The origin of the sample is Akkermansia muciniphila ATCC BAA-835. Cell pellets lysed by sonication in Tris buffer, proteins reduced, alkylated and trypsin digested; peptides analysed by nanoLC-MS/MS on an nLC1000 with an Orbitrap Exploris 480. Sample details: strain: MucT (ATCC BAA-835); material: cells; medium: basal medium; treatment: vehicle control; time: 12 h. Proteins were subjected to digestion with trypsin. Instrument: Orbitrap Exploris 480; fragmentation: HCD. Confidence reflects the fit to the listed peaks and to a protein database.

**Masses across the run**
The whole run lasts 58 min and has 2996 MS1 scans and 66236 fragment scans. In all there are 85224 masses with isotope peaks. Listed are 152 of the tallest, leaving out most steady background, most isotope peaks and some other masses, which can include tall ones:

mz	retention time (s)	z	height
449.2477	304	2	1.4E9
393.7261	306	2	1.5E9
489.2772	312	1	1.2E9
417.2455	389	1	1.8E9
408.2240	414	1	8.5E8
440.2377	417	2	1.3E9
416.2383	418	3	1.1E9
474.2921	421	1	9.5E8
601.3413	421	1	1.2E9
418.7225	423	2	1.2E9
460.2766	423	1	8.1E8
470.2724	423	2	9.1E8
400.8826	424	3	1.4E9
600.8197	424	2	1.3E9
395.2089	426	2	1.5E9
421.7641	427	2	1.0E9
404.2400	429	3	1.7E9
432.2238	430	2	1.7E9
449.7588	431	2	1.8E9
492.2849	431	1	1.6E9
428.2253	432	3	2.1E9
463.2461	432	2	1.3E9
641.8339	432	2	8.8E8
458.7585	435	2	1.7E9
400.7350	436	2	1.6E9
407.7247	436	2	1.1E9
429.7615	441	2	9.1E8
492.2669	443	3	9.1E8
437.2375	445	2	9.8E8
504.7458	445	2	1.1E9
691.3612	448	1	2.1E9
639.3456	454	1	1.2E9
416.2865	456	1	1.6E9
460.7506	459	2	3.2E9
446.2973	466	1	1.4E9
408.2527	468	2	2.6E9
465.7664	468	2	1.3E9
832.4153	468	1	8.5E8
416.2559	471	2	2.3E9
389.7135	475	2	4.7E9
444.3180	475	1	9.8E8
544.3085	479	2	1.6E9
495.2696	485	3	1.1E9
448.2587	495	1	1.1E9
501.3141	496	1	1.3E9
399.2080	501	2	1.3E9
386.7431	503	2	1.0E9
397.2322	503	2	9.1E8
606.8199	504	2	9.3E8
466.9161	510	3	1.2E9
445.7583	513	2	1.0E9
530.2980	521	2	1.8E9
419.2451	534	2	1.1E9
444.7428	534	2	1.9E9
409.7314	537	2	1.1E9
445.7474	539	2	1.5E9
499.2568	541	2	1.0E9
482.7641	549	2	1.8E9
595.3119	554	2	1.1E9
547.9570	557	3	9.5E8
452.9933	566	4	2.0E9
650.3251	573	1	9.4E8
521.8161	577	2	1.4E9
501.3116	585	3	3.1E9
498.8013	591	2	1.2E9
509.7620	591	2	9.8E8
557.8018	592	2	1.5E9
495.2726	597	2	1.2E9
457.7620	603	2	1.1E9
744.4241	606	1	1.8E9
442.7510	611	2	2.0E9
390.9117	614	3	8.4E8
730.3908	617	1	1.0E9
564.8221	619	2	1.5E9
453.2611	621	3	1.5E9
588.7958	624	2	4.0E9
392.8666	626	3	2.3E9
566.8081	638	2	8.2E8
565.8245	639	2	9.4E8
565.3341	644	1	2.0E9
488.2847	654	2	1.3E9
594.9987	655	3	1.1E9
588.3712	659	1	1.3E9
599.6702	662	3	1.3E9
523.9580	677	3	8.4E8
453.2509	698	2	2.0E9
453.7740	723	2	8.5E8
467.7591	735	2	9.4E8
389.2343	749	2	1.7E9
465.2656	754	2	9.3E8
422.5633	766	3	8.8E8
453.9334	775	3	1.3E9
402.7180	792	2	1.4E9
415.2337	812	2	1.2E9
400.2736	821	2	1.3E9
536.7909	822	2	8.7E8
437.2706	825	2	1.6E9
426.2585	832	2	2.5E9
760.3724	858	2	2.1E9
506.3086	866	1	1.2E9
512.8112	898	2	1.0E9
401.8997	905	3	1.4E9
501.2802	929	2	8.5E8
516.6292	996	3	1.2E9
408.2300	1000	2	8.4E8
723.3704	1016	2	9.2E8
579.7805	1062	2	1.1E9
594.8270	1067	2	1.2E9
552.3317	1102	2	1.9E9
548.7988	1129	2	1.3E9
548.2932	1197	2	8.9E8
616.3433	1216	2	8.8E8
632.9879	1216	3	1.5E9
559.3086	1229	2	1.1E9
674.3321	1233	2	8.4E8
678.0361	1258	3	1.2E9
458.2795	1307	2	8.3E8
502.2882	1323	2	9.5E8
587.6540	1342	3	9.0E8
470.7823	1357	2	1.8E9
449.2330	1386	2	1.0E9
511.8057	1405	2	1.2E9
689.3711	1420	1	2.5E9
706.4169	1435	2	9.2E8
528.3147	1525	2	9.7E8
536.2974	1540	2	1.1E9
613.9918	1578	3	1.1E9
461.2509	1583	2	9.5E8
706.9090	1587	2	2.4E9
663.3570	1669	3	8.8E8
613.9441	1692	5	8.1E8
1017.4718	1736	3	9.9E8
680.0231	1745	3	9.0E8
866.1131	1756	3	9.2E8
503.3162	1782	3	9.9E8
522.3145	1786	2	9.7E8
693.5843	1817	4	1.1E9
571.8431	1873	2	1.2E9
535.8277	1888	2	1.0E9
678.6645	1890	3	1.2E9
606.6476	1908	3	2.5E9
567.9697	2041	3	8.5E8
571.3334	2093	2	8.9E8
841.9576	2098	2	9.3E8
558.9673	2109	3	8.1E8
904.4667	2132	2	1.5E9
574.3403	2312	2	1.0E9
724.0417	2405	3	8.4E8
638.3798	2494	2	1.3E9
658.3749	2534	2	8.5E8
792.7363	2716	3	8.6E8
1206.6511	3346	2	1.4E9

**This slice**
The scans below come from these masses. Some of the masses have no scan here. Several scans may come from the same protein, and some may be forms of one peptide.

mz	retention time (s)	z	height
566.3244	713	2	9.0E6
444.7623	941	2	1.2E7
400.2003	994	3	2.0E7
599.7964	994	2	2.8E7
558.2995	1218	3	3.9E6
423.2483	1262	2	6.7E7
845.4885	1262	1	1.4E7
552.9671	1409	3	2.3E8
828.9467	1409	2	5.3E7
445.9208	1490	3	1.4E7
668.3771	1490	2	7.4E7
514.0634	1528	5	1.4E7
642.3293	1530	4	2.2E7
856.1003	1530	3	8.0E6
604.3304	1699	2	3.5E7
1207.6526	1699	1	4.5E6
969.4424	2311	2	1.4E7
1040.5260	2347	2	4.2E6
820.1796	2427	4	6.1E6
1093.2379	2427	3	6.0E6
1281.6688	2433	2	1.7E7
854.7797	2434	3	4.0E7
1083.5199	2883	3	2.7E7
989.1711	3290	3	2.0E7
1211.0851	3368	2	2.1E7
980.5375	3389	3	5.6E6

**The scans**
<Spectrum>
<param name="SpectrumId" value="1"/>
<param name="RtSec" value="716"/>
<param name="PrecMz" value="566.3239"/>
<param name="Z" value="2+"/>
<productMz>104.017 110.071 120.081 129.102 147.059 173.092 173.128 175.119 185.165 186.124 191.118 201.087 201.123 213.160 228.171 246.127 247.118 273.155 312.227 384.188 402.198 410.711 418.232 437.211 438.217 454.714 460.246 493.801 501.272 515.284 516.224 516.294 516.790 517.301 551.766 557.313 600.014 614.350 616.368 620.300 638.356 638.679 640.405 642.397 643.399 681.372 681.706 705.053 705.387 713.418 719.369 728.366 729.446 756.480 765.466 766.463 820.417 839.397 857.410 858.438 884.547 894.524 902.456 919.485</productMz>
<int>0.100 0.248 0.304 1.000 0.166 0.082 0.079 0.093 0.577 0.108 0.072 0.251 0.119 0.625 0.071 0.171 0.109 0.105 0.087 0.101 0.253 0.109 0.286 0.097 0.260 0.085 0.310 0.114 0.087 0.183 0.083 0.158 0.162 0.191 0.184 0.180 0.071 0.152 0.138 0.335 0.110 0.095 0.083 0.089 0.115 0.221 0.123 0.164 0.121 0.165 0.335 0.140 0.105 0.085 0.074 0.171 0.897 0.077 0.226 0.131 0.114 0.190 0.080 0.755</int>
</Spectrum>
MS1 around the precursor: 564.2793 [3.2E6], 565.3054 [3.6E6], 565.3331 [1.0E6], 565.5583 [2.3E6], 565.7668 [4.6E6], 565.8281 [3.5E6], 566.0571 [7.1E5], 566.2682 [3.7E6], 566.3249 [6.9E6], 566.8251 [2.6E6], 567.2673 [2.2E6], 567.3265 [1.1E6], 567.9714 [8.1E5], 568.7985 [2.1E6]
Fragment annotation:
ion	m/z
y5	620.300
y6 +V	719.369
y7 +T	820.417
y7²⁺	410.711
y8 +V	919.485
y8²⁺	460.246
y9²⁺ +L	516.790
b2 +VL	213.160
b3 +V	312.227
y1-H2O	129.102
y7-NH3²⁺	402.198
y8-NH3	902.456
a2	185.165
precursor-H2O²⁺	557.313
Putative peptide: VLVTVSDRDK (99%)
Source protein: Carbamoyl phosphate synthase large chain (carB, B2UPH5)
Looks chimeric with: SGKEIVVKAEA, 2+, precursor 565.82. Ions: b3 273.155, y4 418.232, b5 515.284, y5 517.301, b6 614.350, y6 616.368, b7 713.418, y7 729.446

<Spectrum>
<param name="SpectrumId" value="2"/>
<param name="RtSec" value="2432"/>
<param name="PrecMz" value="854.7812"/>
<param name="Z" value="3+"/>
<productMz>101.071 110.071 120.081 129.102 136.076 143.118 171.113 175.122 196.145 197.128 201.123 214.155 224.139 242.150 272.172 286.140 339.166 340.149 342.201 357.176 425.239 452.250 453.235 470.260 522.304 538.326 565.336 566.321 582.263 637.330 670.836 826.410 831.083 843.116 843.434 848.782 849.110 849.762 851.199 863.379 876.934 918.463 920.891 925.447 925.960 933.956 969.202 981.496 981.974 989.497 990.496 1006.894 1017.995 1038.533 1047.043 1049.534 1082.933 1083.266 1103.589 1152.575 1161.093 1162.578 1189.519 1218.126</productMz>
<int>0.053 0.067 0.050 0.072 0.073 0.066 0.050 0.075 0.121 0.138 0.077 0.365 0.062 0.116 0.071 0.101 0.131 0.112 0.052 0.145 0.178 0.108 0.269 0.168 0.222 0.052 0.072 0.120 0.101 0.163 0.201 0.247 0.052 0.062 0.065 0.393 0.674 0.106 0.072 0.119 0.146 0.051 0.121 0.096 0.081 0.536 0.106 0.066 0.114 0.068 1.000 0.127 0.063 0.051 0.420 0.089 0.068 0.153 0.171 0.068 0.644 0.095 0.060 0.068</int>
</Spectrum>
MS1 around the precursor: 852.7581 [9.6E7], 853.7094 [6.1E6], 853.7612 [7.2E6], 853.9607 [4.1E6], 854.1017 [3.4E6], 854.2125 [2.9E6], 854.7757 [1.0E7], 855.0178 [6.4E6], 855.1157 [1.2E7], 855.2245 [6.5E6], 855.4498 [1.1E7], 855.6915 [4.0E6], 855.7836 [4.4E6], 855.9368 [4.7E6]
Fragment annotation:
ion	m/z
y1 +R	175.122
y4 +SFI	522.304
y5 +D	637.330
y11²⁺	670.836
y14²⁺ +PVD	826.410
y15²⁺ +T	876.934
y16²⁺ +N	933.956
y17²⁺ +I	990.496
y18²⁺ +I	1047.043
y19²⁺ +L	1103.589
y20²⁺ +D	1161.093
b2 +QI	242.150
b3 +D	357.176
b4 +L	470.260
y16-NH3²⁺	925.447
y17-H2O²⁺	981.496
y18-NH3²⁺	1038.533
y20-NH3²⁺	1152.575
b2-H2O	224.139
b3-H2O	339.166
b3-NH3	340.149
b4-H2O	452.250
b4-NH3	453.235
b5-H2O	565.336
b5-NH3	566.321
a1	101.071
a2	214.155
precursor-H2O³⁺	848.782
precursor-NH3³⁺	849.110
int(PV)	197.128
int(IDL)	342.201
Imm-F	120.081
Putative peptide: QIDLIINTPVDRTSMIDDSFIR (99%)
Source protein: Carbamoyl phosphate synthase large chain (carB, B2UPH5)

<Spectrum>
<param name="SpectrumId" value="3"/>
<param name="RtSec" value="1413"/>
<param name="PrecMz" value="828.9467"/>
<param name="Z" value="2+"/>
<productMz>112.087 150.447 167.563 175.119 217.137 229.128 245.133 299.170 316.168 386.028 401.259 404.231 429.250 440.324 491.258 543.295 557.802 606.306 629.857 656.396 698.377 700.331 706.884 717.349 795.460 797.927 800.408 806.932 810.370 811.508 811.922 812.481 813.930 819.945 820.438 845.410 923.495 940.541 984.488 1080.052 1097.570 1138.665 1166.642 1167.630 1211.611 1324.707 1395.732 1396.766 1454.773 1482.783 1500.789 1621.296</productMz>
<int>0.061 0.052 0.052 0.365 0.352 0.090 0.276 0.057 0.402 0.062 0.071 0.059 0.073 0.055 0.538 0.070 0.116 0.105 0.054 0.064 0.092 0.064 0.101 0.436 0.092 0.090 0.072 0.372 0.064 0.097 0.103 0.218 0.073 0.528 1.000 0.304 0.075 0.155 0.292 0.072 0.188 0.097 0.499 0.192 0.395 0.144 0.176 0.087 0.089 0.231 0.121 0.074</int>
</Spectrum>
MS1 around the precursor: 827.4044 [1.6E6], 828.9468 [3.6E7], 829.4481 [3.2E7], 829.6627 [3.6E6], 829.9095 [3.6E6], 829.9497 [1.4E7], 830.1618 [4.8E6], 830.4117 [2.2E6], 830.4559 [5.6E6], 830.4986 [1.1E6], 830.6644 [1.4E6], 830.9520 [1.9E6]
Fragment annotation:
ion	m/z
y1 +R	175.119
y4 +GTA	404.231
y5 +S	491.258
y7 +PE	717.349
y8 +Q	845.410
y10²⁺ +IR	557.802
y13²⁺ +ALN	706.884
b2 +MI	245.133
b3 +A	316.168
b4 +L	429.250
b5 +N	543.295
b7 +IR	812.481
b8 +Q	940.541
b10 +PE	1166.642
b14	1482.783
y2-NH3	229.128
y7-NH3	700.331
y9-NH3	984.488
y10-NH3	1097.570
y11-NH3	1211.611
y11-NH3²⁺	606.306
y12-NH3	1324.707
y13-NH3	1395.732
y13-NH3²⁺	698.377
b7-NH3	795.460
a2	217.137
a4	401.259
a14	1454.773
precursor-H2O²⁺	819.945
precursor-NH3²⁺	820.438
int(ALN)	299.170
Imm-R-NH3	112.087
Putative peptide: MIALNIRQPESGTAR (99%)
Source protein: Carbamoyl phosphate synthase large chain (carB, B2UPH5)

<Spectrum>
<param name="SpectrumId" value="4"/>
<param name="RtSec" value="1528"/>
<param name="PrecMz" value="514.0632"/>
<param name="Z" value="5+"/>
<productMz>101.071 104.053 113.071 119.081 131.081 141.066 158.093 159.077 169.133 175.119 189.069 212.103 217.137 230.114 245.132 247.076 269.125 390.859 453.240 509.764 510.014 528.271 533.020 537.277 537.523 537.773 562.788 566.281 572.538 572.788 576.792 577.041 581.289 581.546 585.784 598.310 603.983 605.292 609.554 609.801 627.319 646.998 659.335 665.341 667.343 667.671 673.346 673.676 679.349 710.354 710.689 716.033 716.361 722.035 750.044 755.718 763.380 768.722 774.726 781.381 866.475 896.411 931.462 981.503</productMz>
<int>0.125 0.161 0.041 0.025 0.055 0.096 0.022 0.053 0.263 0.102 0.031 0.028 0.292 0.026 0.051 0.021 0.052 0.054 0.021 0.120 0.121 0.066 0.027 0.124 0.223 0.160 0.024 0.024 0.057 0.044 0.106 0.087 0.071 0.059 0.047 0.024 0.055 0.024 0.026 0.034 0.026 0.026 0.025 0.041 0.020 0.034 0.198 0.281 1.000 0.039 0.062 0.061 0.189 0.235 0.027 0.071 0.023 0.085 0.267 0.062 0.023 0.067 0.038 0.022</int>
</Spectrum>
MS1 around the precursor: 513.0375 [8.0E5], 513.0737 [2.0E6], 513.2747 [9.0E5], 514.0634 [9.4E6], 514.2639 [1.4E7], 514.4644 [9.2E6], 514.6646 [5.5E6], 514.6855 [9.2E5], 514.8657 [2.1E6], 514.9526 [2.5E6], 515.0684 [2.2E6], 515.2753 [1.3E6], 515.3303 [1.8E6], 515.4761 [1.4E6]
Fragment annotation:
ion	m/z
y1 +R	175.119
y7²⁺	528.271
y8²⁺ +D	585.784
y8³⁺	390.859
y14³⁺	603.983
y15³⁺ +E	646.998
y16³⁺ +P	679.349
y17³⁺ +Q	722.035
y18³⁺ +T	755.718
y19³⁺ +G	774.726
b2 +IM	245.132
y1-NH3	158.093
a2	217.137
int(GT-CO)	131.081
int(GT-H2O)	141.066
int(GT)	159.077
int(MG)	189.069
int(TQ-H2O)	212.103
int(TQ)	230.114
Imm-Q	101.071
Imm-M	104.053
Putative peptide: IMGTQPEGIRLAEDREYFRER (90%)
Source protein: Carbamoyl phosphate synthase large chain (carB, B2UPH5)

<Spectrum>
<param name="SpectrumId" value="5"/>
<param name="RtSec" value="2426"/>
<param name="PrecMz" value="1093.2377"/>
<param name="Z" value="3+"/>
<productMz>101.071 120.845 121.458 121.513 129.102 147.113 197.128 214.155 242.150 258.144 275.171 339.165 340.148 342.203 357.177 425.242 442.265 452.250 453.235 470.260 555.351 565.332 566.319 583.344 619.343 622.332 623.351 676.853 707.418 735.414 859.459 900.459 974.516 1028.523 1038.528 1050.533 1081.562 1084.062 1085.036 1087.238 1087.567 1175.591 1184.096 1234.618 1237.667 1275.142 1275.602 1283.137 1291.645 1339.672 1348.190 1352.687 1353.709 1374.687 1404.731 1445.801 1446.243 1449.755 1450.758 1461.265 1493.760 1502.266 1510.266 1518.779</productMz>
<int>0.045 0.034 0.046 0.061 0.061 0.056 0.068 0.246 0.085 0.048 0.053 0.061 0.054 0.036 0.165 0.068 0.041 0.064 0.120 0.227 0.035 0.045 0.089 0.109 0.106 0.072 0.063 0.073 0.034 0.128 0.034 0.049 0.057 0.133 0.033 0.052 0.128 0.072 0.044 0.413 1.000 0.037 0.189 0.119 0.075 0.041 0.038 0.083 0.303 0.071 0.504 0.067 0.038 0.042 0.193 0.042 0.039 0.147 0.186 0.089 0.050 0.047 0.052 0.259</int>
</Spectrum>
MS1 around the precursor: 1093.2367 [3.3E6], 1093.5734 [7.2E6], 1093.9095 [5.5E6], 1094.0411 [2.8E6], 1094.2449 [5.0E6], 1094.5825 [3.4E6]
Relative to scan 2, the neutral mass is about 715.37 Da heavier. Shared peaks include scan 2's b2, b3 and b4. Shifted by that mass, divided by the ion's charge: scan 2's y4 to 1237.667 (y10 here), y5 to 1352.687 (y11 here), y11²⁺ to 1028.523 (y17²⁺ here), y14²⁺ to 1184.096 (y20²⁺ here), y15²⁺ to 1234.618 (y21²⁺ here).
Fragment annotation:
ion	m/z
y1 +K	147.113
y2 +Q	275.171
y10	1237.667
y10²⁺	619.343
y11 +D	1352.687
y11²⁺	676.853
y17²⁺	1028.523
y20²⁺ +PVD	1184.096
y21²⁺ +T	1234.618
y22²⁺ +N	1291.645
y23²⁺ +I	1348.190
y24²⁺ +I	1404.731
y25²⁺ +L	1461.265
y25³⁺	974.516
y26²⁺ +D	1518.779
b2 +QI	242.150
b3 +D	357.177
b4 +L	470.260
b5 +I	583.344
b26²⁺	1502.266
y1-H2O	129.102
y2-NH3	258.144
y20-NH3²⁺	1175.591
y22-NH3²⁺	1283.137
y23-NH3²⁺	1339.672
y26-NH3²⁺	1510.266
b3-H2O	339.165
b3-NH3	340.148
b4-H2O	452.250
b4-NH3	453.235
b5-H2O	565.332
b5-NH3	566.319
b26-NH3²⁺	1493.760
a1	101.071
a2	214.155
a4	442.265
a5	555.351
precursor-H2O³⁺	1087.238
precursor-NH3³⁺	1087.567
int(PV)	197.128
int(IDL)	342.203
Putative peptide: QIDLIINTPVDRTSMIDDSFIRMQSIQK (90%)
Source protein: Carbamoyl phosphate synthase large chain (carB, B2UPH5)

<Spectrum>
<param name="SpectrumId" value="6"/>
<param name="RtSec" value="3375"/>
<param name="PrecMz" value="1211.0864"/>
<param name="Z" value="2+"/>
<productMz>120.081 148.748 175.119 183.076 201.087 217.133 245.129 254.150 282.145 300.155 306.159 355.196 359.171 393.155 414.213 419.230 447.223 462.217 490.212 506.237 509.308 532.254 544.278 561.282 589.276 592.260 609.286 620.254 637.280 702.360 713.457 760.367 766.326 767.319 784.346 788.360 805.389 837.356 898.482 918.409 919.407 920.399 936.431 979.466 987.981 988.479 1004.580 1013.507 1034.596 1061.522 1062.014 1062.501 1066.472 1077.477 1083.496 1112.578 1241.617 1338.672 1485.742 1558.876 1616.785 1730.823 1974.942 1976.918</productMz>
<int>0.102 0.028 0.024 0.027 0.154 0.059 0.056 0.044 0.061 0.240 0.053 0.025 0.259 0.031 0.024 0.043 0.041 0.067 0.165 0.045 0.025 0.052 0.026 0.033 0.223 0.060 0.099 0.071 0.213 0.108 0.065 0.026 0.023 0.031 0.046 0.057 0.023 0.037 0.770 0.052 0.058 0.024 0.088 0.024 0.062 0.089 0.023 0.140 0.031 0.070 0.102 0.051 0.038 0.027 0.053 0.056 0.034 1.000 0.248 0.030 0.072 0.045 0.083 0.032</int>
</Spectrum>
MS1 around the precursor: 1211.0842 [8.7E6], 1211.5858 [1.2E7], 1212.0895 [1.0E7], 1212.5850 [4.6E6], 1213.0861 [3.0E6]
Fragment annotation:
ion	m/z
y1 +R	175.119
y2 +M	306.159
y4 +PE	532.254
y5 +G	589.276
y6 +L	702.360
y8 +PV	898.482
y9 +D	1013.507
y10 +V	1112.578
y11 +E	1241.617
y12 +P	1338.672
y13 +F	1485.742
y14 +M	1616.785
y15 +N	1730.823
y17 +PF	1974.942
y17²⁺	987.981
b2 +EA	201.087
b3 +V	300.155
b4 +F	447.223
b5 +P	544.278
b7 +FN	805.389
b8 +M	936.431
b9 +F	1083.496
y17-NH3²⁺	979.466
b2-H2O	183.076
b3-H2O	282.145
b7-NH3	788.360
b8-H2O	918.409
b8-NH3	919.407
b9-NH3	1066.472
a4	419.230
int(FP-CO)	217.133
int(FP)	245.129
int(PFN)	359.171
int(PFNM)	490.212
int(FPFN)	506.237
int(PFNMF)	637.280
Imm-F	120.081
y17²⁺ M+1	988.479
Putative peptide: EAVFPFNMFPEVDPVLGPEMR (99%)
Source protein: Carbamoyl phosphate synthase large chain (carB, B2UPH5)

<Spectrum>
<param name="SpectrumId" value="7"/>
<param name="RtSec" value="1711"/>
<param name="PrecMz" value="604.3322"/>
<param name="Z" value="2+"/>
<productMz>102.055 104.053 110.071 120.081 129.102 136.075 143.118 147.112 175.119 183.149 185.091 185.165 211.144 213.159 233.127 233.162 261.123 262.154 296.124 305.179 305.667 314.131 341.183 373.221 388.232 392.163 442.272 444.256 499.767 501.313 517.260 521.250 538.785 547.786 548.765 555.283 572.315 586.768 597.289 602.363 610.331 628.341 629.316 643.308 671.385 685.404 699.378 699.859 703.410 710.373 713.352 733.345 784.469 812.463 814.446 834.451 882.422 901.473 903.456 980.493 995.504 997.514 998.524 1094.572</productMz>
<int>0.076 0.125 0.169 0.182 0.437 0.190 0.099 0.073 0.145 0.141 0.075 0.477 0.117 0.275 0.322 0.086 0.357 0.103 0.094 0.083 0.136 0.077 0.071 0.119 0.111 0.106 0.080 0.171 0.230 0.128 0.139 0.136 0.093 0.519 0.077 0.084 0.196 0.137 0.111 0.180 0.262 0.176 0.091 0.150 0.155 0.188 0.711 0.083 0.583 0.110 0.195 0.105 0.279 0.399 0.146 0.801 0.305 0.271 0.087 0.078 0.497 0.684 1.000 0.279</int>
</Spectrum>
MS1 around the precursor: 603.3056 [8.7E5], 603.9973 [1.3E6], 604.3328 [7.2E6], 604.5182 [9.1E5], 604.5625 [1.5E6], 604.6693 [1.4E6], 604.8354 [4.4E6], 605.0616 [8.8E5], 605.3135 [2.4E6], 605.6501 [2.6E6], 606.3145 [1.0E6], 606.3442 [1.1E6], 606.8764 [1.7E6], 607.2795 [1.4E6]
Fragment annotation:
ion	m/z
y1 +R	175.119
y4 +AAA	388.232
y5 +I	501.313
y6 +T	602.363
y7 +T	703.410
y8 +M	834.451
y9 +Y	997.514
y10 +P	1094.572
y10²⁺	547.786
b2 +IP	211.144
y7-H2O	685.404
y9-NH3	980.493
y10-H2O²⁺	538.785
a2	183.149
int(PYM)	392.163
Imm-M	104.053
Imm-Y	136.075
Putative peptide: IPYMTTIAAAR (99%)
Source protein: Carbamoyl phosphate synthase large chain (carB, B2UPH5)

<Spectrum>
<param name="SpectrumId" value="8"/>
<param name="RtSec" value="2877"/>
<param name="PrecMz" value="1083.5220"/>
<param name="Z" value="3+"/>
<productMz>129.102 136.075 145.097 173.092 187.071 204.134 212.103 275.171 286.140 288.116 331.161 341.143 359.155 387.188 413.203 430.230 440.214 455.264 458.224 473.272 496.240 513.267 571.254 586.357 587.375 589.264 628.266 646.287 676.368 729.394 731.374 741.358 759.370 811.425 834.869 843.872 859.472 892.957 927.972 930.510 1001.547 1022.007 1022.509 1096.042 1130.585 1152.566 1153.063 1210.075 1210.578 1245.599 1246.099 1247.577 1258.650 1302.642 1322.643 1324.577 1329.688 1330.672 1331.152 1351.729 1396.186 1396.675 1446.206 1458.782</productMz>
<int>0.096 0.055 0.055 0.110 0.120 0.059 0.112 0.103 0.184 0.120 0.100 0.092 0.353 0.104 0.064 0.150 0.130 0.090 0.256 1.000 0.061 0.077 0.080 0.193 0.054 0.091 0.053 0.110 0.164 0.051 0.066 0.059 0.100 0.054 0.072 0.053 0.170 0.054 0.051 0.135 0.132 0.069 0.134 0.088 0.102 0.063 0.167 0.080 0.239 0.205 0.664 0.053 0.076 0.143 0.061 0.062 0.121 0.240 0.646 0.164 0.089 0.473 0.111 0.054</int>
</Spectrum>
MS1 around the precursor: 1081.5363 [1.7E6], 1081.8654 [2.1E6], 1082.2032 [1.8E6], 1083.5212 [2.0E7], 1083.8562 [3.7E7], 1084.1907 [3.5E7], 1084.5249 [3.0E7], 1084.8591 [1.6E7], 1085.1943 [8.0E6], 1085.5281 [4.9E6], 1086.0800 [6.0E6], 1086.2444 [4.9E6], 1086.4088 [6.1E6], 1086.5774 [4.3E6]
Fragment annotation:
ion	m/z
y2 +GK	204.134
y3 +A	275.171
y5 +PT	473.272
y6 +L	586.357
y9 +GCI	859.472
y10 +A	930.510
y11 +A	1001.547
y12 +E	1130.585
y13 +Q	1258.650
y14 +A	1329.688
y15²⁺ +K	729.394
y18²⁺ +AYY	927.972
y20²⁺ +GM	1022.007
y22²⁺ +NF	1152.566
y23²⁺ +D	1210.075
y24²⁺ +A	1245.599
b2 +AT	173.092
b4 +GE	359.155
b5 +V	458.224
b6 +M	589.264
b7 +G	646.287
b8 +I	759.370
y1-H2O	129.102
y5-H2O	455.264
b3-H2O	212.103
b4-H2O	341.143
b5-H2O	440.214
b6-H2O	571.254
b8-H2O	741.358
a2	145.097
a4	331.161
a5	430.230
a8	731.374
int(GE)	187.071
int(GEV)	286.140
int(TGEV)	387.188
Imm-Y	136.075
y20²⁺ M+1	1022.509
y22²⁺ M+1	1153.063
Putative peptide: ATGEVMGIADNFGMAYYKAQEAAGCILPTAGK (99%)
Source protein: Carbamoyl phosphate synthase large chain (carB, B2UPH5)

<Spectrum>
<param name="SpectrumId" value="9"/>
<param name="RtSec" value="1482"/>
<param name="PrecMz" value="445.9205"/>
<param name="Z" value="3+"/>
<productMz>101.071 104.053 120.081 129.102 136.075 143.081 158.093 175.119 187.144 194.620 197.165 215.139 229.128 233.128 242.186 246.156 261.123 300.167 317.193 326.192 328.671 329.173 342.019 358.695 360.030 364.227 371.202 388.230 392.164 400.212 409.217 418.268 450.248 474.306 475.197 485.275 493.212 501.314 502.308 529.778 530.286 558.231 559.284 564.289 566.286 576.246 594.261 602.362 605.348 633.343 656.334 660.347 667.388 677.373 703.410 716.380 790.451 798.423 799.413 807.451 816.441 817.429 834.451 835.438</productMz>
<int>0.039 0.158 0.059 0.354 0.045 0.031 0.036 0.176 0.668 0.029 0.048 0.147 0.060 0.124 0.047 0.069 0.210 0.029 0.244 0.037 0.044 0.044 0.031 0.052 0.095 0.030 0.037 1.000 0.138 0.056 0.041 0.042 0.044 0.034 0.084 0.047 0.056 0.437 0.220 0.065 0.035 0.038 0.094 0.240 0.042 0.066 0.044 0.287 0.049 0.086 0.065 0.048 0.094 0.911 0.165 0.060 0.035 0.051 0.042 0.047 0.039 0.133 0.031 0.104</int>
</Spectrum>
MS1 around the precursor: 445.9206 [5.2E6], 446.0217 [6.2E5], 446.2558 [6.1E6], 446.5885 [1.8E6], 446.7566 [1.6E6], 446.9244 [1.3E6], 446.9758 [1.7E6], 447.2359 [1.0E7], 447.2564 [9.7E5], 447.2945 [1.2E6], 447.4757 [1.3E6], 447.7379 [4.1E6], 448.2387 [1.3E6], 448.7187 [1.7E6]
Against scan 7, the neutral mass is about 128.09 Da heavier. Shared peaks include that scan's y1, y4, y5, y6, y7 and y8.
Fragment annotation:
ion	m/z
y1 +R	175.119
y2 +A	246.156
y3 +A	317.193
y4 +A	388.230
y4²⁺	194.620
y5 +I	501.314
y6 +T	602.362
y7 +T	703.410
y8 +M	834.451
b2 +KI	242.186
b4 +PY	502.308
b5 +M	633.343
b7 +TT	835.438
y1-NH3	158.093
y2-NH3	229.128
y3-NH3	300.167
y4-NH3	371.202
y8-H2O	816.441
b4-NH3	485.275
b6-H2O	716.380
b6-H2O²⁺	358.695
b7-H2O	817.429
b7-H2O²⁺	409.217
a4	474.306
a5	605.348
int(AA)	143.081
int(TI-CO)	187.144
int(TI)	215.139
int(PY-CO)	233.128
int(PY)	261.123
int(PYM)	392.164
int(PYMT)	493.212
int(PYMTT)	594.261
Imm-M	104.053
Imm-Y	136.075
Putative peptide: KIPYMTTIAAAR (99%)
Source protein: Carbamoyl phosphate synthase large chain (carB, B2UPH5)

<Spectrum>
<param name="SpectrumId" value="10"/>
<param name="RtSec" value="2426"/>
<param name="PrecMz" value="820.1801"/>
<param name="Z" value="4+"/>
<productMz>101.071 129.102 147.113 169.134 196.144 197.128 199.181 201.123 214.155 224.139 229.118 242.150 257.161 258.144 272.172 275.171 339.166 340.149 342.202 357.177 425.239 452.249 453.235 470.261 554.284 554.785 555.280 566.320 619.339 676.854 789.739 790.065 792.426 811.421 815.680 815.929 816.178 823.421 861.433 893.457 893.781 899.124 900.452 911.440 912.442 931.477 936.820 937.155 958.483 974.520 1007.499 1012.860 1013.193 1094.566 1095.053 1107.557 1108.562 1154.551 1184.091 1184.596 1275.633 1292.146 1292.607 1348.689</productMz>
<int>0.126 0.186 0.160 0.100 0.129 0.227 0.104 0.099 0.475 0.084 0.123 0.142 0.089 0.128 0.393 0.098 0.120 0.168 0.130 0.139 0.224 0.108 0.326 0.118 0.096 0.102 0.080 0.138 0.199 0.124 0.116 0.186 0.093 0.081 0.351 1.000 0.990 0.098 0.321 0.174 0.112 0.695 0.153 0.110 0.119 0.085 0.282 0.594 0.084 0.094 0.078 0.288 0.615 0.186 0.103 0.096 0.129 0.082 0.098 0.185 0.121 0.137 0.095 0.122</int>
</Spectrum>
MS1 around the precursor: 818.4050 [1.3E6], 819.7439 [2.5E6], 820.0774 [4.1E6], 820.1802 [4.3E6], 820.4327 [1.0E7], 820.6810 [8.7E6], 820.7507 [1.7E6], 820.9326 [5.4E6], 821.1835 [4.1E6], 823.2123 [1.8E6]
The same neutral mass as scan 5, in a different charge state and at about the same time. Recurring here: scan 5's b3, b4, y1, y2, y10²⁺, y11²⁺, y20²⁺ and y25³⁺.
Fragment annotation:
ion	m/z
y1 +K	147.113
y2 +Q	275.171
y10²⁺	619.339
y11²⁺ +D	676.854
y20²⁺	1184.091
y20³⁺	789.739
y21³⁺ +T	823.421
y22³⁺ +N	861.433
y23³⁺ +I	899.124
y24³⁺ +I	936.820
y25³⁺ +L	974.520
y26³⁺ +D	1012.860
b2 +QI	242.150
b3 +D	357.177
b4 +L	470.261
y1-H2O	129.102
y2-H2O	257.161
y2-NH3	258.144
b2-H2O	224.139
b3-H2O	339.166
b3-NH3	340.149
b4-H2O	452.249
b4-NH3	453.235
b5-NH3	566.320
a1	101.071
a2	214.155
precursor-H2O⁴⁺	815.680
precursor-NH3⁴⁺	815.929
int(PV-CO)	169.134
int(PV)	197.128
int(SI)	201.123
int(ID)	229.118
int(IDL)	342.202
precursor-NH3⁴⁺ M+1	816.178
y24³⁺ M+1	937.155
y26³⁺ M+1	1013.193
y20²⁺ M+1	1184.596
Putative peptide: QIDLIINTPVDRTSMIDDSFIRMQSIQK (90%)
Source protein: Carbamoyl phosphate synthase large chain (carB, B2UPH5)

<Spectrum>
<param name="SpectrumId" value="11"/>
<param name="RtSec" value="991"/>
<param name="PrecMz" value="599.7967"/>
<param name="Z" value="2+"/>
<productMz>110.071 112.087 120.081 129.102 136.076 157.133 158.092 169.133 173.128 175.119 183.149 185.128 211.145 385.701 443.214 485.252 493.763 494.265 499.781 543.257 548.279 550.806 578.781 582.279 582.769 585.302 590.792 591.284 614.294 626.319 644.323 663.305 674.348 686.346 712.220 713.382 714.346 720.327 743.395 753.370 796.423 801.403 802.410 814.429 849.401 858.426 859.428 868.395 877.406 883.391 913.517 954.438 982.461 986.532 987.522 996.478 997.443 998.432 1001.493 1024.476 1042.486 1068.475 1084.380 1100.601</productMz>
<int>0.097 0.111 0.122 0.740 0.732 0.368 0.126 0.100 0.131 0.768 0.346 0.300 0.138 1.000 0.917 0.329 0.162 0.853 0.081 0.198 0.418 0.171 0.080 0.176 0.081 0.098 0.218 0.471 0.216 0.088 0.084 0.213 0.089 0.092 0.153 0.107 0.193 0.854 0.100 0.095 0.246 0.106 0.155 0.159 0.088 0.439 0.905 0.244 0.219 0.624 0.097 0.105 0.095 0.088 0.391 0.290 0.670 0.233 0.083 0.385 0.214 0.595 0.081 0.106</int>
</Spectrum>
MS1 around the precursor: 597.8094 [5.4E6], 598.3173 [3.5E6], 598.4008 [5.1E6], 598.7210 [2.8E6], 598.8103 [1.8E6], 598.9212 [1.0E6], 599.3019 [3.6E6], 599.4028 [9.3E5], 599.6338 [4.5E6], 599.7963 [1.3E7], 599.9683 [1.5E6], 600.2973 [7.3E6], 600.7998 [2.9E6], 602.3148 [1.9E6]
Fragment annotation:
ion	m/z
y1 +R	175.119
y3 +YF	485.252
y4 +E	614.294
y5²⁺ +R	385.701
y6²⁺ +D	443.214
y8²⁺ +AE	543.257
b2 +LA	185.128
b5 +EDR	585.302
b6 +E	714.346
b7 +Y	877.406
b8 +F	1024.476
y1-NH3	158.092
y5-NH3	753.370
y6-NH3	868.395
y7-NH3	997.443
y8-NH3	1068.475
a2	157.133
a6	686.346
a8	996.478
precursor-H2O²⁺	590.792
precursor-NH3²⁺	591.284
Imm-R-NH3	112.087
Imm-F	120.081
Imm-Y	136.076
Putative peptide: LAEDREYFR (99%)
Source protein: Carbamoyl phosphate synthase large chain (carB, B2UPH5)
Looks chimeric with: AVKGEDITVYGDGSQTR, 3+, precursor 599.30. Ions: y5 548.279, y6 663.305, b7 713.382, y7 720.327, b8 814.429, y8 883.391, y9 982.461

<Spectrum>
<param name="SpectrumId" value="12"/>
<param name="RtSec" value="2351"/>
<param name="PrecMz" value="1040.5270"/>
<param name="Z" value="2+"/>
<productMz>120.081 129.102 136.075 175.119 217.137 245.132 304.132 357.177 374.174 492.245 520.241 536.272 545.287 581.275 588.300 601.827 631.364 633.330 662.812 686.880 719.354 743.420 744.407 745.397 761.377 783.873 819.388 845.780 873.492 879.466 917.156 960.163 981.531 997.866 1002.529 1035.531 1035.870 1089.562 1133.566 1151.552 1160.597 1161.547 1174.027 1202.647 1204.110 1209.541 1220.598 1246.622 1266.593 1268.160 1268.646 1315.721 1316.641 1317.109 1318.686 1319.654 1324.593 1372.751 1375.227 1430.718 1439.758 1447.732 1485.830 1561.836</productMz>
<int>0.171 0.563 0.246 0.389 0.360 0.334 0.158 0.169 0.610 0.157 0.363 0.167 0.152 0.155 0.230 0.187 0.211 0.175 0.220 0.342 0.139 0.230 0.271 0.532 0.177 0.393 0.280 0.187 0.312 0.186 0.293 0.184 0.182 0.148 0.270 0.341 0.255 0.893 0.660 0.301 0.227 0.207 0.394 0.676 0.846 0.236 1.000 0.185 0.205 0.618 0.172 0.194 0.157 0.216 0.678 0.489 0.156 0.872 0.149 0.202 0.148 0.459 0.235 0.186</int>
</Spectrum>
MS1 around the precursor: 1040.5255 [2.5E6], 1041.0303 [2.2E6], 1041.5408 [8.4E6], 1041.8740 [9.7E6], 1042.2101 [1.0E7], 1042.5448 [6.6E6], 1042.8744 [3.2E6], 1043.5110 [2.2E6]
Fragment annotation:
ion	m/z
y1 +R	175.119
y6	744.407
y9 +PEY	1133.566
y10 +S	1220.598
y11 +V	1319.654
y12 +Q	1447.732
b5	520.241
b6 +I	633.330
b7 +Q	761.377
a5	492.245
int(GVEA)	357.177
Imm-Y	136.075
Putative peptide: YGVEAIQVSPEYPMLIDR (90%)
Source protein: Carbamoyl phosphate synthase large chain (carB, B2UPH5)

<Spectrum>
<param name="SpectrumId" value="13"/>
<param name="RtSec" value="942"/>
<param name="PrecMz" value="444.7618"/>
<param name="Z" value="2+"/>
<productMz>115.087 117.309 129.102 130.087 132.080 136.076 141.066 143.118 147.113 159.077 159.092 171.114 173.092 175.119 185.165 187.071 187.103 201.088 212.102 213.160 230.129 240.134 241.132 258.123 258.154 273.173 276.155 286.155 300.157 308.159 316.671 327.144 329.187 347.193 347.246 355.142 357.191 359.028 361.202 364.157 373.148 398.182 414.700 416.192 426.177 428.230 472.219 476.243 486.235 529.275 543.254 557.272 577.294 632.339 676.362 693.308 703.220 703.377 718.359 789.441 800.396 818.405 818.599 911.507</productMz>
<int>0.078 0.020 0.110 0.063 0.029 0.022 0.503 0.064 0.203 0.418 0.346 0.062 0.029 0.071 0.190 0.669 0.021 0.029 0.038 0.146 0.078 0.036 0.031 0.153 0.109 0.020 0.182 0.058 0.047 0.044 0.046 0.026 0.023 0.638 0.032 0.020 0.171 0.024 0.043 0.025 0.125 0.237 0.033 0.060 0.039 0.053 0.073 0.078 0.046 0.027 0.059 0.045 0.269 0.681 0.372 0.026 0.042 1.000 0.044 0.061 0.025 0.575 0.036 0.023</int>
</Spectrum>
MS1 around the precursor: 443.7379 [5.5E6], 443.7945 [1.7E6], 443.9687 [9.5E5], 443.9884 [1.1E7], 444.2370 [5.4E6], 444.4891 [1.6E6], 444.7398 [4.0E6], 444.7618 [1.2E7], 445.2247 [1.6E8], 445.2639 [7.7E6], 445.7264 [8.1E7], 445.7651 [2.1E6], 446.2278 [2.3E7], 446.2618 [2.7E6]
Compared with scan 1, the neutral mass is about 243.12 Da lighter. The peaks in common include that scan's b2. Moved by the same mass: scan 1's y6 to 476.243 (y4 here), y7 to 577.294 (y5 here), y8 to 676.362 (y6 here).
Fragment annotation:
ion	m/z
y1 +R	175.119
y4 +VSD	476.243
y5 +T	577.294
y6 +V	676.362
y7 +L	789.441
b2 +VL	213.160
a2	185.165
Putative peptide: VLVTVSDR (90%)
Source protein: Carbamoyl phosphate synthase large chain (carB, B2UPH5)
Looks chimeric with: ADAWVAEK, 2+, precursor 445.23. Ions: y1 147.113, b2 187.071, y2 276.155, y3 347.193, b5 543.254, y5 632.339, y6 703.377, y7 818.405

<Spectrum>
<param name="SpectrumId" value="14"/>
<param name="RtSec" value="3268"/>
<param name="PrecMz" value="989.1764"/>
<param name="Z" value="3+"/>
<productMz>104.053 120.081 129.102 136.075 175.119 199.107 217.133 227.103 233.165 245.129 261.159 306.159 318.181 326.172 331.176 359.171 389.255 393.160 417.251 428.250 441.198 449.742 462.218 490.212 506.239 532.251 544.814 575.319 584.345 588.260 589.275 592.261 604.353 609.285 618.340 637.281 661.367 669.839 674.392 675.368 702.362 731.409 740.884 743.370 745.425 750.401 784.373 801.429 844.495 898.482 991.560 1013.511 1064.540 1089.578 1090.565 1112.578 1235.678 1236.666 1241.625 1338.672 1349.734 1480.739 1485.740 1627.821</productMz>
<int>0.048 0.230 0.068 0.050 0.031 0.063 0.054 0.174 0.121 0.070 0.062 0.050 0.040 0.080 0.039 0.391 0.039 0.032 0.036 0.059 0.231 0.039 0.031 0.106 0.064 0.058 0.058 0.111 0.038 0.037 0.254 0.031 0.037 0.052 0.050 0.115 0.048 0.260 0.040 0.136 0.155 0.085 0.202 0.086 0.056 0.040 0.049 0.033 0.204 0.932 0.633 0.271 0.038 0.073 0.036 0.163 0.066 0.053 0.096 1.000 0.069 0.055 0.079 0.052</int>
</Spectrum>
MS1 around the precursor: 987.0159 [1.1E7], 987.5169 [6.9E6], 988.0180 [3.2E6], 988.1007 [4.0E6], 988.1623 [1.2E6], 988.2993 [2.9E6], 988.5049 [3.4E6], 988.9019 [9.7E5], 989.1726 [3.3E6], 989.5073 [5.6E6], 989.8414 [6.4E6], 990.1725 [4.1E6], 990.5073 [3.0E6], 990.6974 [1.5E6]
Relative to scan 6, the neutral mass is about 544.35 Da heavier. The peaks in common include that scan's y5, y6, y8, y9, y10, y11, y12 and y13. Shifted by that mass: scan 6's b2 to 745.425 (b7 here), b3 to 844.495 (b8 here), b4 to 991.560 (b9 here), b7 to 1349.734 (b12 here), b9 to 1627.821 (b14 here).
Fragment annotation:
ion	m/z
y1 +R	175.119
y2 +M	306.159
y4 +PE	532.251
y5 +G	589.275
y6 +L	702.362
y7 +V	801.429
y8 +P	898.482
y8²⁺	449.742
y9 +D	1013.511
y10 +V	1112.578
y11 +E	1241.625
y12 +P	1338.672
y12²⁺	669.839
y13 +F	1485.740
y13²⁺	743.370
b2 +FI	261.159
b3 +G	318.181
b4 +V	417.251
b6 +KE	674.392
b7 +A	745.425
b8 +V	844.495
b9 +F	991.560
b10²⁺ +P	544.814
b11 +F	1235.678
b11²⁺	618.340
b12 +N	1349.734
b12²⁺	675.368
b13 +M	1480.739
b13²⁺	740.884
b14 +F	1627.821
a2	233.165
a4	389.255
int(PE-CO)	199.107
int(FP-CO)	217.133
int(PE)	227.103
int(FP)	245.129
int(PEV)	326.172
int(PFN)	359.171
int(FNM)	393.160
int(VKEA)	428.250
int(PEVD)	441.198
int(PFNM)	490.212
int(FPFN)	506.239
int(PFNMF)	637.281
Imm-M	104.053
Imm-F	120.081
Putative peptide: FIGVKEAVFPFNMFPEVDPVLGPEMR (99%)
Source protein: Carbamoyl phosphate synthase large chain (carB, B2UPH5)

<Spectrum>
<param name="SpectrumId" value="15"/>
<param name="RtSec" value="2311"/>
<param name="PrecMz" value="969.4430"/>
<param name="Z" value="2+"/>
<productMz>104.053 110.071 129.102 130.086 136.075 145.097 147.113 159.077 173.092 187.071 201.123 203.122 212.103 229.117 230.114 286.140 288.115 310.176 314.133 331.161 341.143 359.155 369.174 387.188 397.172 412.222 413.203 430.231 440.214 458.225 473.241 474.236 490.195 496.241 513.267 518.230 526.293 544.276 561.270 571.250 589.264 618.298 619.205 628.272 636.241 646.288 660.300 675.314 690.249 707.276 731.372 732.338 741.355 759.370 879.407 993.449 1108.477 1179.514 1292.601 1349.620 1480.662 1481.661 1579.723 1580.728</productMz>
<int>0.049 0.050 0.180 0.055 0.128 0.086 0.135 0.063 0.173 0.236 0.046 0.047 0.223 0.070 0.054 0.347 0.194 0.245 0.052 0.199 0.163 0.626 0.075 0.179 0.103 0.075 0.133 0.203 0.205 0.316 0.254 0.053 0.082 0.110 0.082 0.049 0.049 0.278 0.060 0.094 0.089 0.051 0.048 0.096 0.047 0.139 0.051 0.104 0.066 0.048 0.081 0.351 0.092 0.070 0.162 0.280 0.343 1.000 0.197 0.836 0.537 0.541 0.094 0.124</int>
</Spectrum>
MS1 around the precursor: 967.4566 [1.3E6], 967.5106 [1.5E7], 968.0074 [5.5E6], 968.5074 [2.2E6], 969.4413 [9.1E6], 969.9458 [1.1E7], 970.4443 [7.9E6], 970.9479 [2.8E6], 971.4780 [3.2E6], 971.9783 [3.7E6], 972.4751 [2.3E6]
Against scan 8, this peptide measures about 1310.67 Da lighter. Recurring here: scan 8's b2, b4, b5, b6, b7 and b8.
Fragment annotation:
ion	m/z
y1 +K	147.113
y2 +Y	310.176
y3 +Y	473.241
y4 +A	544.276
y5 +M	675.314
y6 +G	732.338
y7 +F	879.407
y8 +N	993.449
y9 +D	1108.477
y10 +A	1179.514
y11 +I	1292.601
y12 +G	1349.620
y13 +M	1480.662
y14 +V	1579.723
b2 +AT	173.092
b3 +G	230.114
b4 +E	359.155
b5 +V	458.225
b6 +M	589.264
b7 +G	646.288
b8 +I	759.370
y1-H2O	129.102
y1-NH3	130.086
b3-H2O	212.103
b4-H2O	341.143
b5-H2O	440.214
b6-H2O	571.250
b7-H2O	628.272
b8-H2O	741.355
a2	145.097
a4	331.161
a5	430.231
a6	561.270
a8	731.372
int(TG)	159.077
int(GE)	187.071
int(EV-CO)	201.123
int(EV)	229.117
int(GEV)	286.140
int(TGEV)	387.188
Imm-M	104.053
Imm-Y	136.075
y13 M+1	1481.661
y14 M+1	1580.728
Putative peptide: ATGEVMGIADNFGMAYYK (99%)
Source protein: Carbamoyl phosphate synthase large chain (carB, B2UPH5)

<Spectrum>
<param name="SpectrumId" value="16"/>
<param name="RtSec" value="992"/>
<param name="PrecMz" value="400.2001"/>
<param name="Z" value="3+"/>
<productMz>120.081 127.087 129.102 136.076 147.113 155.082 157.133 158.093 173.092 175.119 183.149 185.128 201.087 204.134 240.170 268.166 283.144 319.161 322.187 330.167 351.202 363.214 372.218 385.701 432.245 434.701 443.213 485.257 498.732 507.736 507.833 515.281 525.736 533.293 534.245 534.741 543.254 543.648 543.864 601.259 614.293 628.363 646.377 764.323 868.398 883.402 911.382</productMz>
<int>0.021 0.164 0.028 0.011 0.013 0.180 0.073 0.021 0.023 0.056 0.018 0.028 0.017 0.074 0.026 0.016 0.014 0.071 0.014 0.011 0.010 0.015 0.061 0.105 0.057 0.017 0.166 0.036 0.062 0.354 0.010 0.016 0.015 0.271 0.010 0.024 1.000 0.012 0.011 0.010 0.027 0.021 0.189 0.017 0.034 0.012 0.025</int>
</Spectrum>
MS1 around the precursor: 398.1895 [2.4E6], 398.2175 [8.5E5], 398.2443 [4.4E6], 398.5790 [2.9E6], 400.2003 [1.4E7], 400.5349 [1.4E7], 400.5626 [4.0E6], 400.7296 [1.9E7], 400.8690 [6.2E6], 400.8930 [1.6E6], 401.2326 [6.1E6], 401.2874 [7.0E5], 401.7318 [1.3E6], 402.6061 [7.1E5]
The same neutral mass as scan 11, at another charge and at about the same time. Recurring here: that scan's b2, y1, y4, y5²⁺, y6²⁺ and y8²⁺.
Fragment annotation:
ion	m/z
y1 +R	175.119
y2 +F	322.187
y4 +EY	614.293
y5²⁺ +R	385.701
y6²⁺ +D	443.213
y7²⁺ +E	507.736
y8²⁺ +A	543.254
b2 +LA	185.128
y1-NH3	158.093
y6-NH3	868.398
y6-NH3²⁺	434.701
y7-H2O²⁺	498.732
y8-H2O²⁺	534.245
y8-NH3²⁺	534.741
a2	157.133
int(AE-CO)	173.092
int(AE)	201.087
Imm-F	120.081
Imm-Y	136.076
Putative peptide: LAEDREYFR (99%)
Source protein: Carbamoyl phosphate synthase large chain (carB, B2UPH5)
Looks chimeric with: GPITLDGK, 2+, precursor 400.73. Ions: y1 147.113, b2 155.082, y2 204.134, b3 268.166, y3 319.161, y4 432.245, y5 533.293, y6 646.377

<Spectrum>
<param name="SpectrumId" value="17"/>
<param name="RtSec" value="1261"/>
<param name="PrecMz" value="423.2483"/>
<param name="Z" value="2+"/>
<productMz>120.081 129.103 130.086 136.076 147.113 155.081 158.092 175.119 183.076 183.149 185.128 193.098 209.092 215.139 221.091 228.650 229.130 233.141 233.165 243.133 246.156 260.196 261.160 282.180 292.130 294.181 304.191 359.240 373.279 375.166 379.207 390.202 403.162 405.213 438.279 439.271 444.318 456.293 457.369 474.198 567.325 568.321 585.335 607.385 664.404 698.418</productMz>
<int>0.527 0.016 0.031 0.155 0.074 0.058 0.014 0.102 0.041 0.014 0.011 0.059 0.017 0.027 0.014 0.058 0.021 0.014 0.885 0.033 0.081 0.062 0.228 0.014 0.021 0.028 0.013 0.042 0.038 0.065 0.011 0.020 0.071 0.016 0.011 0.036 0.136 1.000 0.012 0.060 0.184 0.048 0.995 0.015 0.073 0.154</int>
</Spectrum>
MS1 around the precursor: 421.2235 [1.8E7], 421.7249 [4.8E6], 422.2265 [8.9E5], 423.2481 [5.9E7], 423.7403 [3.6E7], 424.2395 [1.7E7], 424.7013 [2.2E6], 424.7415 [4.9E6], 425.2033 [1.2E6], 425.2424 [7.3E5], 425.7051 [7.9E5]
Fragment annotation:
ion	m/z
y1 +R	175.119
y2 +A	246.156
y3 +I	359.240
y4 +P	456.293
y4²⁺	228.650
y5 +E	585.335
y6 +I	698.418
b2 +FI	261.160
b3 +E	390.202
y1-NH3	158.092
y2-NH3	229.130
y4-H2O	438.279
y5-H2O	567.325
a2	233.165
int(IA)	185.128
int(IE-CO)	215.139
int(IE)	243.133
int(PIA)	282.180
Imm-F	120.081
Putative peptide: FIEPIAR (99%)
Source protein: Carbamoyl phosphate synthase large chain (carB, B2UPH5)

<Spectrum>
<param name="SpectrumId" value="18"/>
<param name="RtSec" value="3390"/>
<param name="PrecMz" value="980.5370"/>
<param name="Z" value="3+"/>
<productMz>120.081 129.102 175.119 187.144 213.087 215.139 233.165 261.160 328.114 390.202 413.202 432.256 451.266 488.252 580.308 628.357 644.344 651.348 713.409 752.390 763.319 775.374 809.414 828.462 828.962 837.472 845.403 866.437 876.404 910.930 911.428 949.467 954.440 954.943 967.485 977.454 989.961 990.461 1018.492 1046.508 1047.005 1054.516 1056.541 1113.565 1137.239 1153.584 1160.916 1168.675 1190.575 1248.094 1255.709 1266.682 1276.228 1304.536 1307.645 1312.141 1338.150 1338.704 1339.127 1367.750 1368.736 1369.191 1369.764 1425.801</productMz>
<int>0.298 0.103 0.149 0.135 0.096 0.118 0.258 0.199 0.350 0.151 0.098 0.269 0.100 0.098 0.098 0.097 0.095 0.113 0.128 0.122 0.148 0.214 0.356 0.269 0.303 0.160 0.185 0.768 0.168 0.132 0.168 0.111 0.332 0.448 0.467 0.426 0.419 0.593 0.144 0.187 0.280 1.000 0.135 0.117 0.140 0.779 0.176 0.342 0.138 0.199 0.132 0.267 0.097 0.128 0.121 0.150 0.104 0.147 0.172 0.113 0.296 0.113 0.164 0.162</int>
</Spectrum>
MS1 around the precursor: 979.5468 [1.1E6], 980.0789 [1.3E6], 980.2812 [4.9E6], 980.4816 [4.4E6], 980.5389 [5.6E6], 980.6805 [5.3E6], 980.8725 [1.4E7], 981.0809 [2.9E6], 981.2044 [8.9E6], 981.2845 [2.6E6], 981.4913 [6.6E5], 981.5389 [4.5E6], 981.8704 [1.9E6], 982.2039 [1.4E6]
Against scan 17, the neutral mass is about 2094.11 Da heavier. Shared peaks include that scan's b2, b3 and y1.
Fragment annotation:
ion	m/z
y1 +R	175.119
y3 +YL	451.266
y4 +E	580.308
y5 +A	651.348
y6 +T	752.390
y7 +G	809.414
y8 +G	866.437
y9 +T	967.485
y10 +S	1054.516
y11 +V	1153.584
y12 +I	1266.682
b2 +FI	261.160
b3 +E	390.202
b10	1168.675
b11 +S	1255.709
b11²⁺	628.357
b13 +LG	1425.801
b13²⁺	713.409
b15²⁺ +FT	837.472
y9-H2O	949.467
b15-H2O²⁺	828.462
b15-NH3²⁺	828.962
a2	233.165
int(TI-CO)	187.144
int(TI)	215.139
Imm-F	120.081
Putative peptide: FIEPIARDLISLGFTIVSTGGTAEYLR (99%)
Source protein: Carbamoyl phosphate synthase large chain (carB, B2UPH5)

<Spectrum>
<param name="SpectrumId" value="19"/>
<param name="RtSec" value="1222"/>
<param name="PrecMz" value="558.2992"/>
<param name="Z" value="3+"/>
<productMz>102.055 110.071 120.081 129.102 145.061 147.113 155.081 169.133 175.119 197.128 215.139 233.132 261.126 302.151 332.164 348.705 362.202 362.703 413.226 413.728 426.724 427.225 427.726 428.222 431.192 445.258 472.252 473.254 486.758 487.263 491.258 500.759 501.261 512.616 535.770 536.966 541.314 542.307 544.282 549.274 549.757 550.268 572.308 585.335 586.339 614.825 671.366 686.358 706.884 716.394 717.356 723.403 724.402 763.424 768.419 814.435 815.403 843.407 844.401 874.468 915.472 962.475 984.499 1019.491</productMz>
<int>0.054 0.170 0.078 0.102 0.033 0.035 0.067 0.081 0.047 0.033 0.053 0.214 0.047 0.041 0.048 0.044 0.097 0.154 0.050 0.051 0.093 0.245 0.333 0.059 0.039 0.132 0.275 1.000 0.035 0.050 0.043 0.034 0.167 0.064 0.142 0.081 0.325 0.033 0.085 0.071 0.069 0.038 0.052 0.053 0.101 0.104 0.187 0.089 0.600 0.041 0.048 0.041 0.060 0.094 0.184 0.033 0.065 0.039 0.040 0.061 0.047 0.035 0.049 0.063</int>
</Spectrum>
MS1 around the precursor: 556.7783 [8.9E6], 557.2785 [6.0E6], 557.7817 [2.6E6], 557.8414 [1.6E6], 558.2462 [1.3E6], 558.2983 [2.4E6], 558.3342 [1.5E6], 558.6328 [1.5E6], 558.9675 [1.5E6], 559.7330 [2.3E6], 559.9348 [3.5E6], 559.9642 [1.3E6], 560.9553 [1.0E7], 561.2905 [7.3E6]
Relative to scan 3, this peptide measures about 16.00 Da heavier. Recurring here: that scan's y1, y5, y7 and y13²⁺. Moved by the same mass: that scan's b2 to 261.126, b3 to 332.164.
Fragment annotation:
ion	m/z
y1 +R	175.119
y5	491.258
y7 +PE	717.356
y9²⁺ +RQ	501.261
y11²⁺ +NI	614.825
y12²⁺ +L	671.366
y13²⁺ +A	706.884
y14²⁺ +I	763.424
b2 +M[+15.9949]I	261.126
b3 +A	332.164
b2-CH4SO	197.128
a2	233.132
precursor-CH4SO³⁺	536.966
Imm-E	102.055
Putative peptide: M[+15.9949]IALNIRQPESGTAR (99%)
Source protein: Carbamoyl phosphate synthase large chain (carB, B2UPH5)

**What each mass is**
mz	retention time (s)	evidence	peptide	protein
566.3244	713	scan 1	VLVTVSDRDK	carB
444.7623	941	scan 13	VLVTVSDR	carB
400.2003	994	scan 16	LAEDREYFR	carB
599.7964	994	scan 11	LAEDREYFR	carB
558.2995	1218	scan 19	M[+15.9949]IALNIRQPESGTAR	carB
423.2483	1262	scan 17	FIEPIAR	carB
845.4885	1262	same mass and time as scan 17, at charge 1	FIEPIAR	carB
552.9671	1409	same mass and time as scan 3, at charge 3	MIALNIRQPESGTAR	carB
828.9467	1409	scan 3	MIALNIRQPESGTAR	carB
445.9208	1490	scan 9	KIPYMTTIAAAR	carB
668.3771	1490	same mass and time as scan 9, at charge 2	KIPYMTTIAAAR	carB
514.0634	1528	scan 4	IMGTQPEGIRLAEDREYFRER	carB
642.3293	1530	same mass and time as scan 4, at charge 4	IMGTQPEGIRLAEDREYFRER	carB
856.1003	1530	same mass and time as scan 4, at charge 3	IMGTQPEGIRLAEDREYFRER	carB
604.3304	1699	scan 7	IPYMTTIAAAR	carB
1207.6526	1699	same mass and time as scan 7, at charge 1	IPYMTTIAAAR	carB
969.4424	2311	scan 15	ATGEVMGIADNFGMAYYK	carB
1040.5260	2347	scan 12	YGVEAIQVSPEYPMLIDR	carB
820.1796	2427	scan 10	QIDLIINTPVDRTSMIDDSFIRMQSIQK	carB
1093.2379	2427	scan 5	QIDLIINTPVDRTSMIDDSFIRMQSIQK	carB
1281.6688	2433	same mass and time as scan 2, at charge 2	QIDLIINTPVDRTSMIDDSFIR	carB
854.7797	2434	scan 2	QIDLIINTPVDRTSMIDDSFIR	carB
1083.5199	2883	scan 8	ATGEVMGIADNFGMAYYKAQEAAGCILPTAGK	carB
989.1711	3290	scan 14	FIGVKEAVFPFNMFPEVDPVLGPEMR	carB
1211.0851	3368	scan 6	EAVFPFNMFPEVDPVLGPEMR	carB
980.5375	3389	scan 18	FIEPIARDLISLGFTIVSTGGTAEYLR	carB

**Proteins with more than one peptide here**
- Scans 1, 2, 3, 4, 5, 6, 7, 8, 9, 10, 11, 12, 13, 14, 15, 16, 17, 18 and 19: 16 peptides of Carbamoyl phosphate synthase large chain (carB, B2UPH5). These scans cover residues 654-689, 730-747, 879-946, 948-974 and 1001-1040 of its 1064 residues.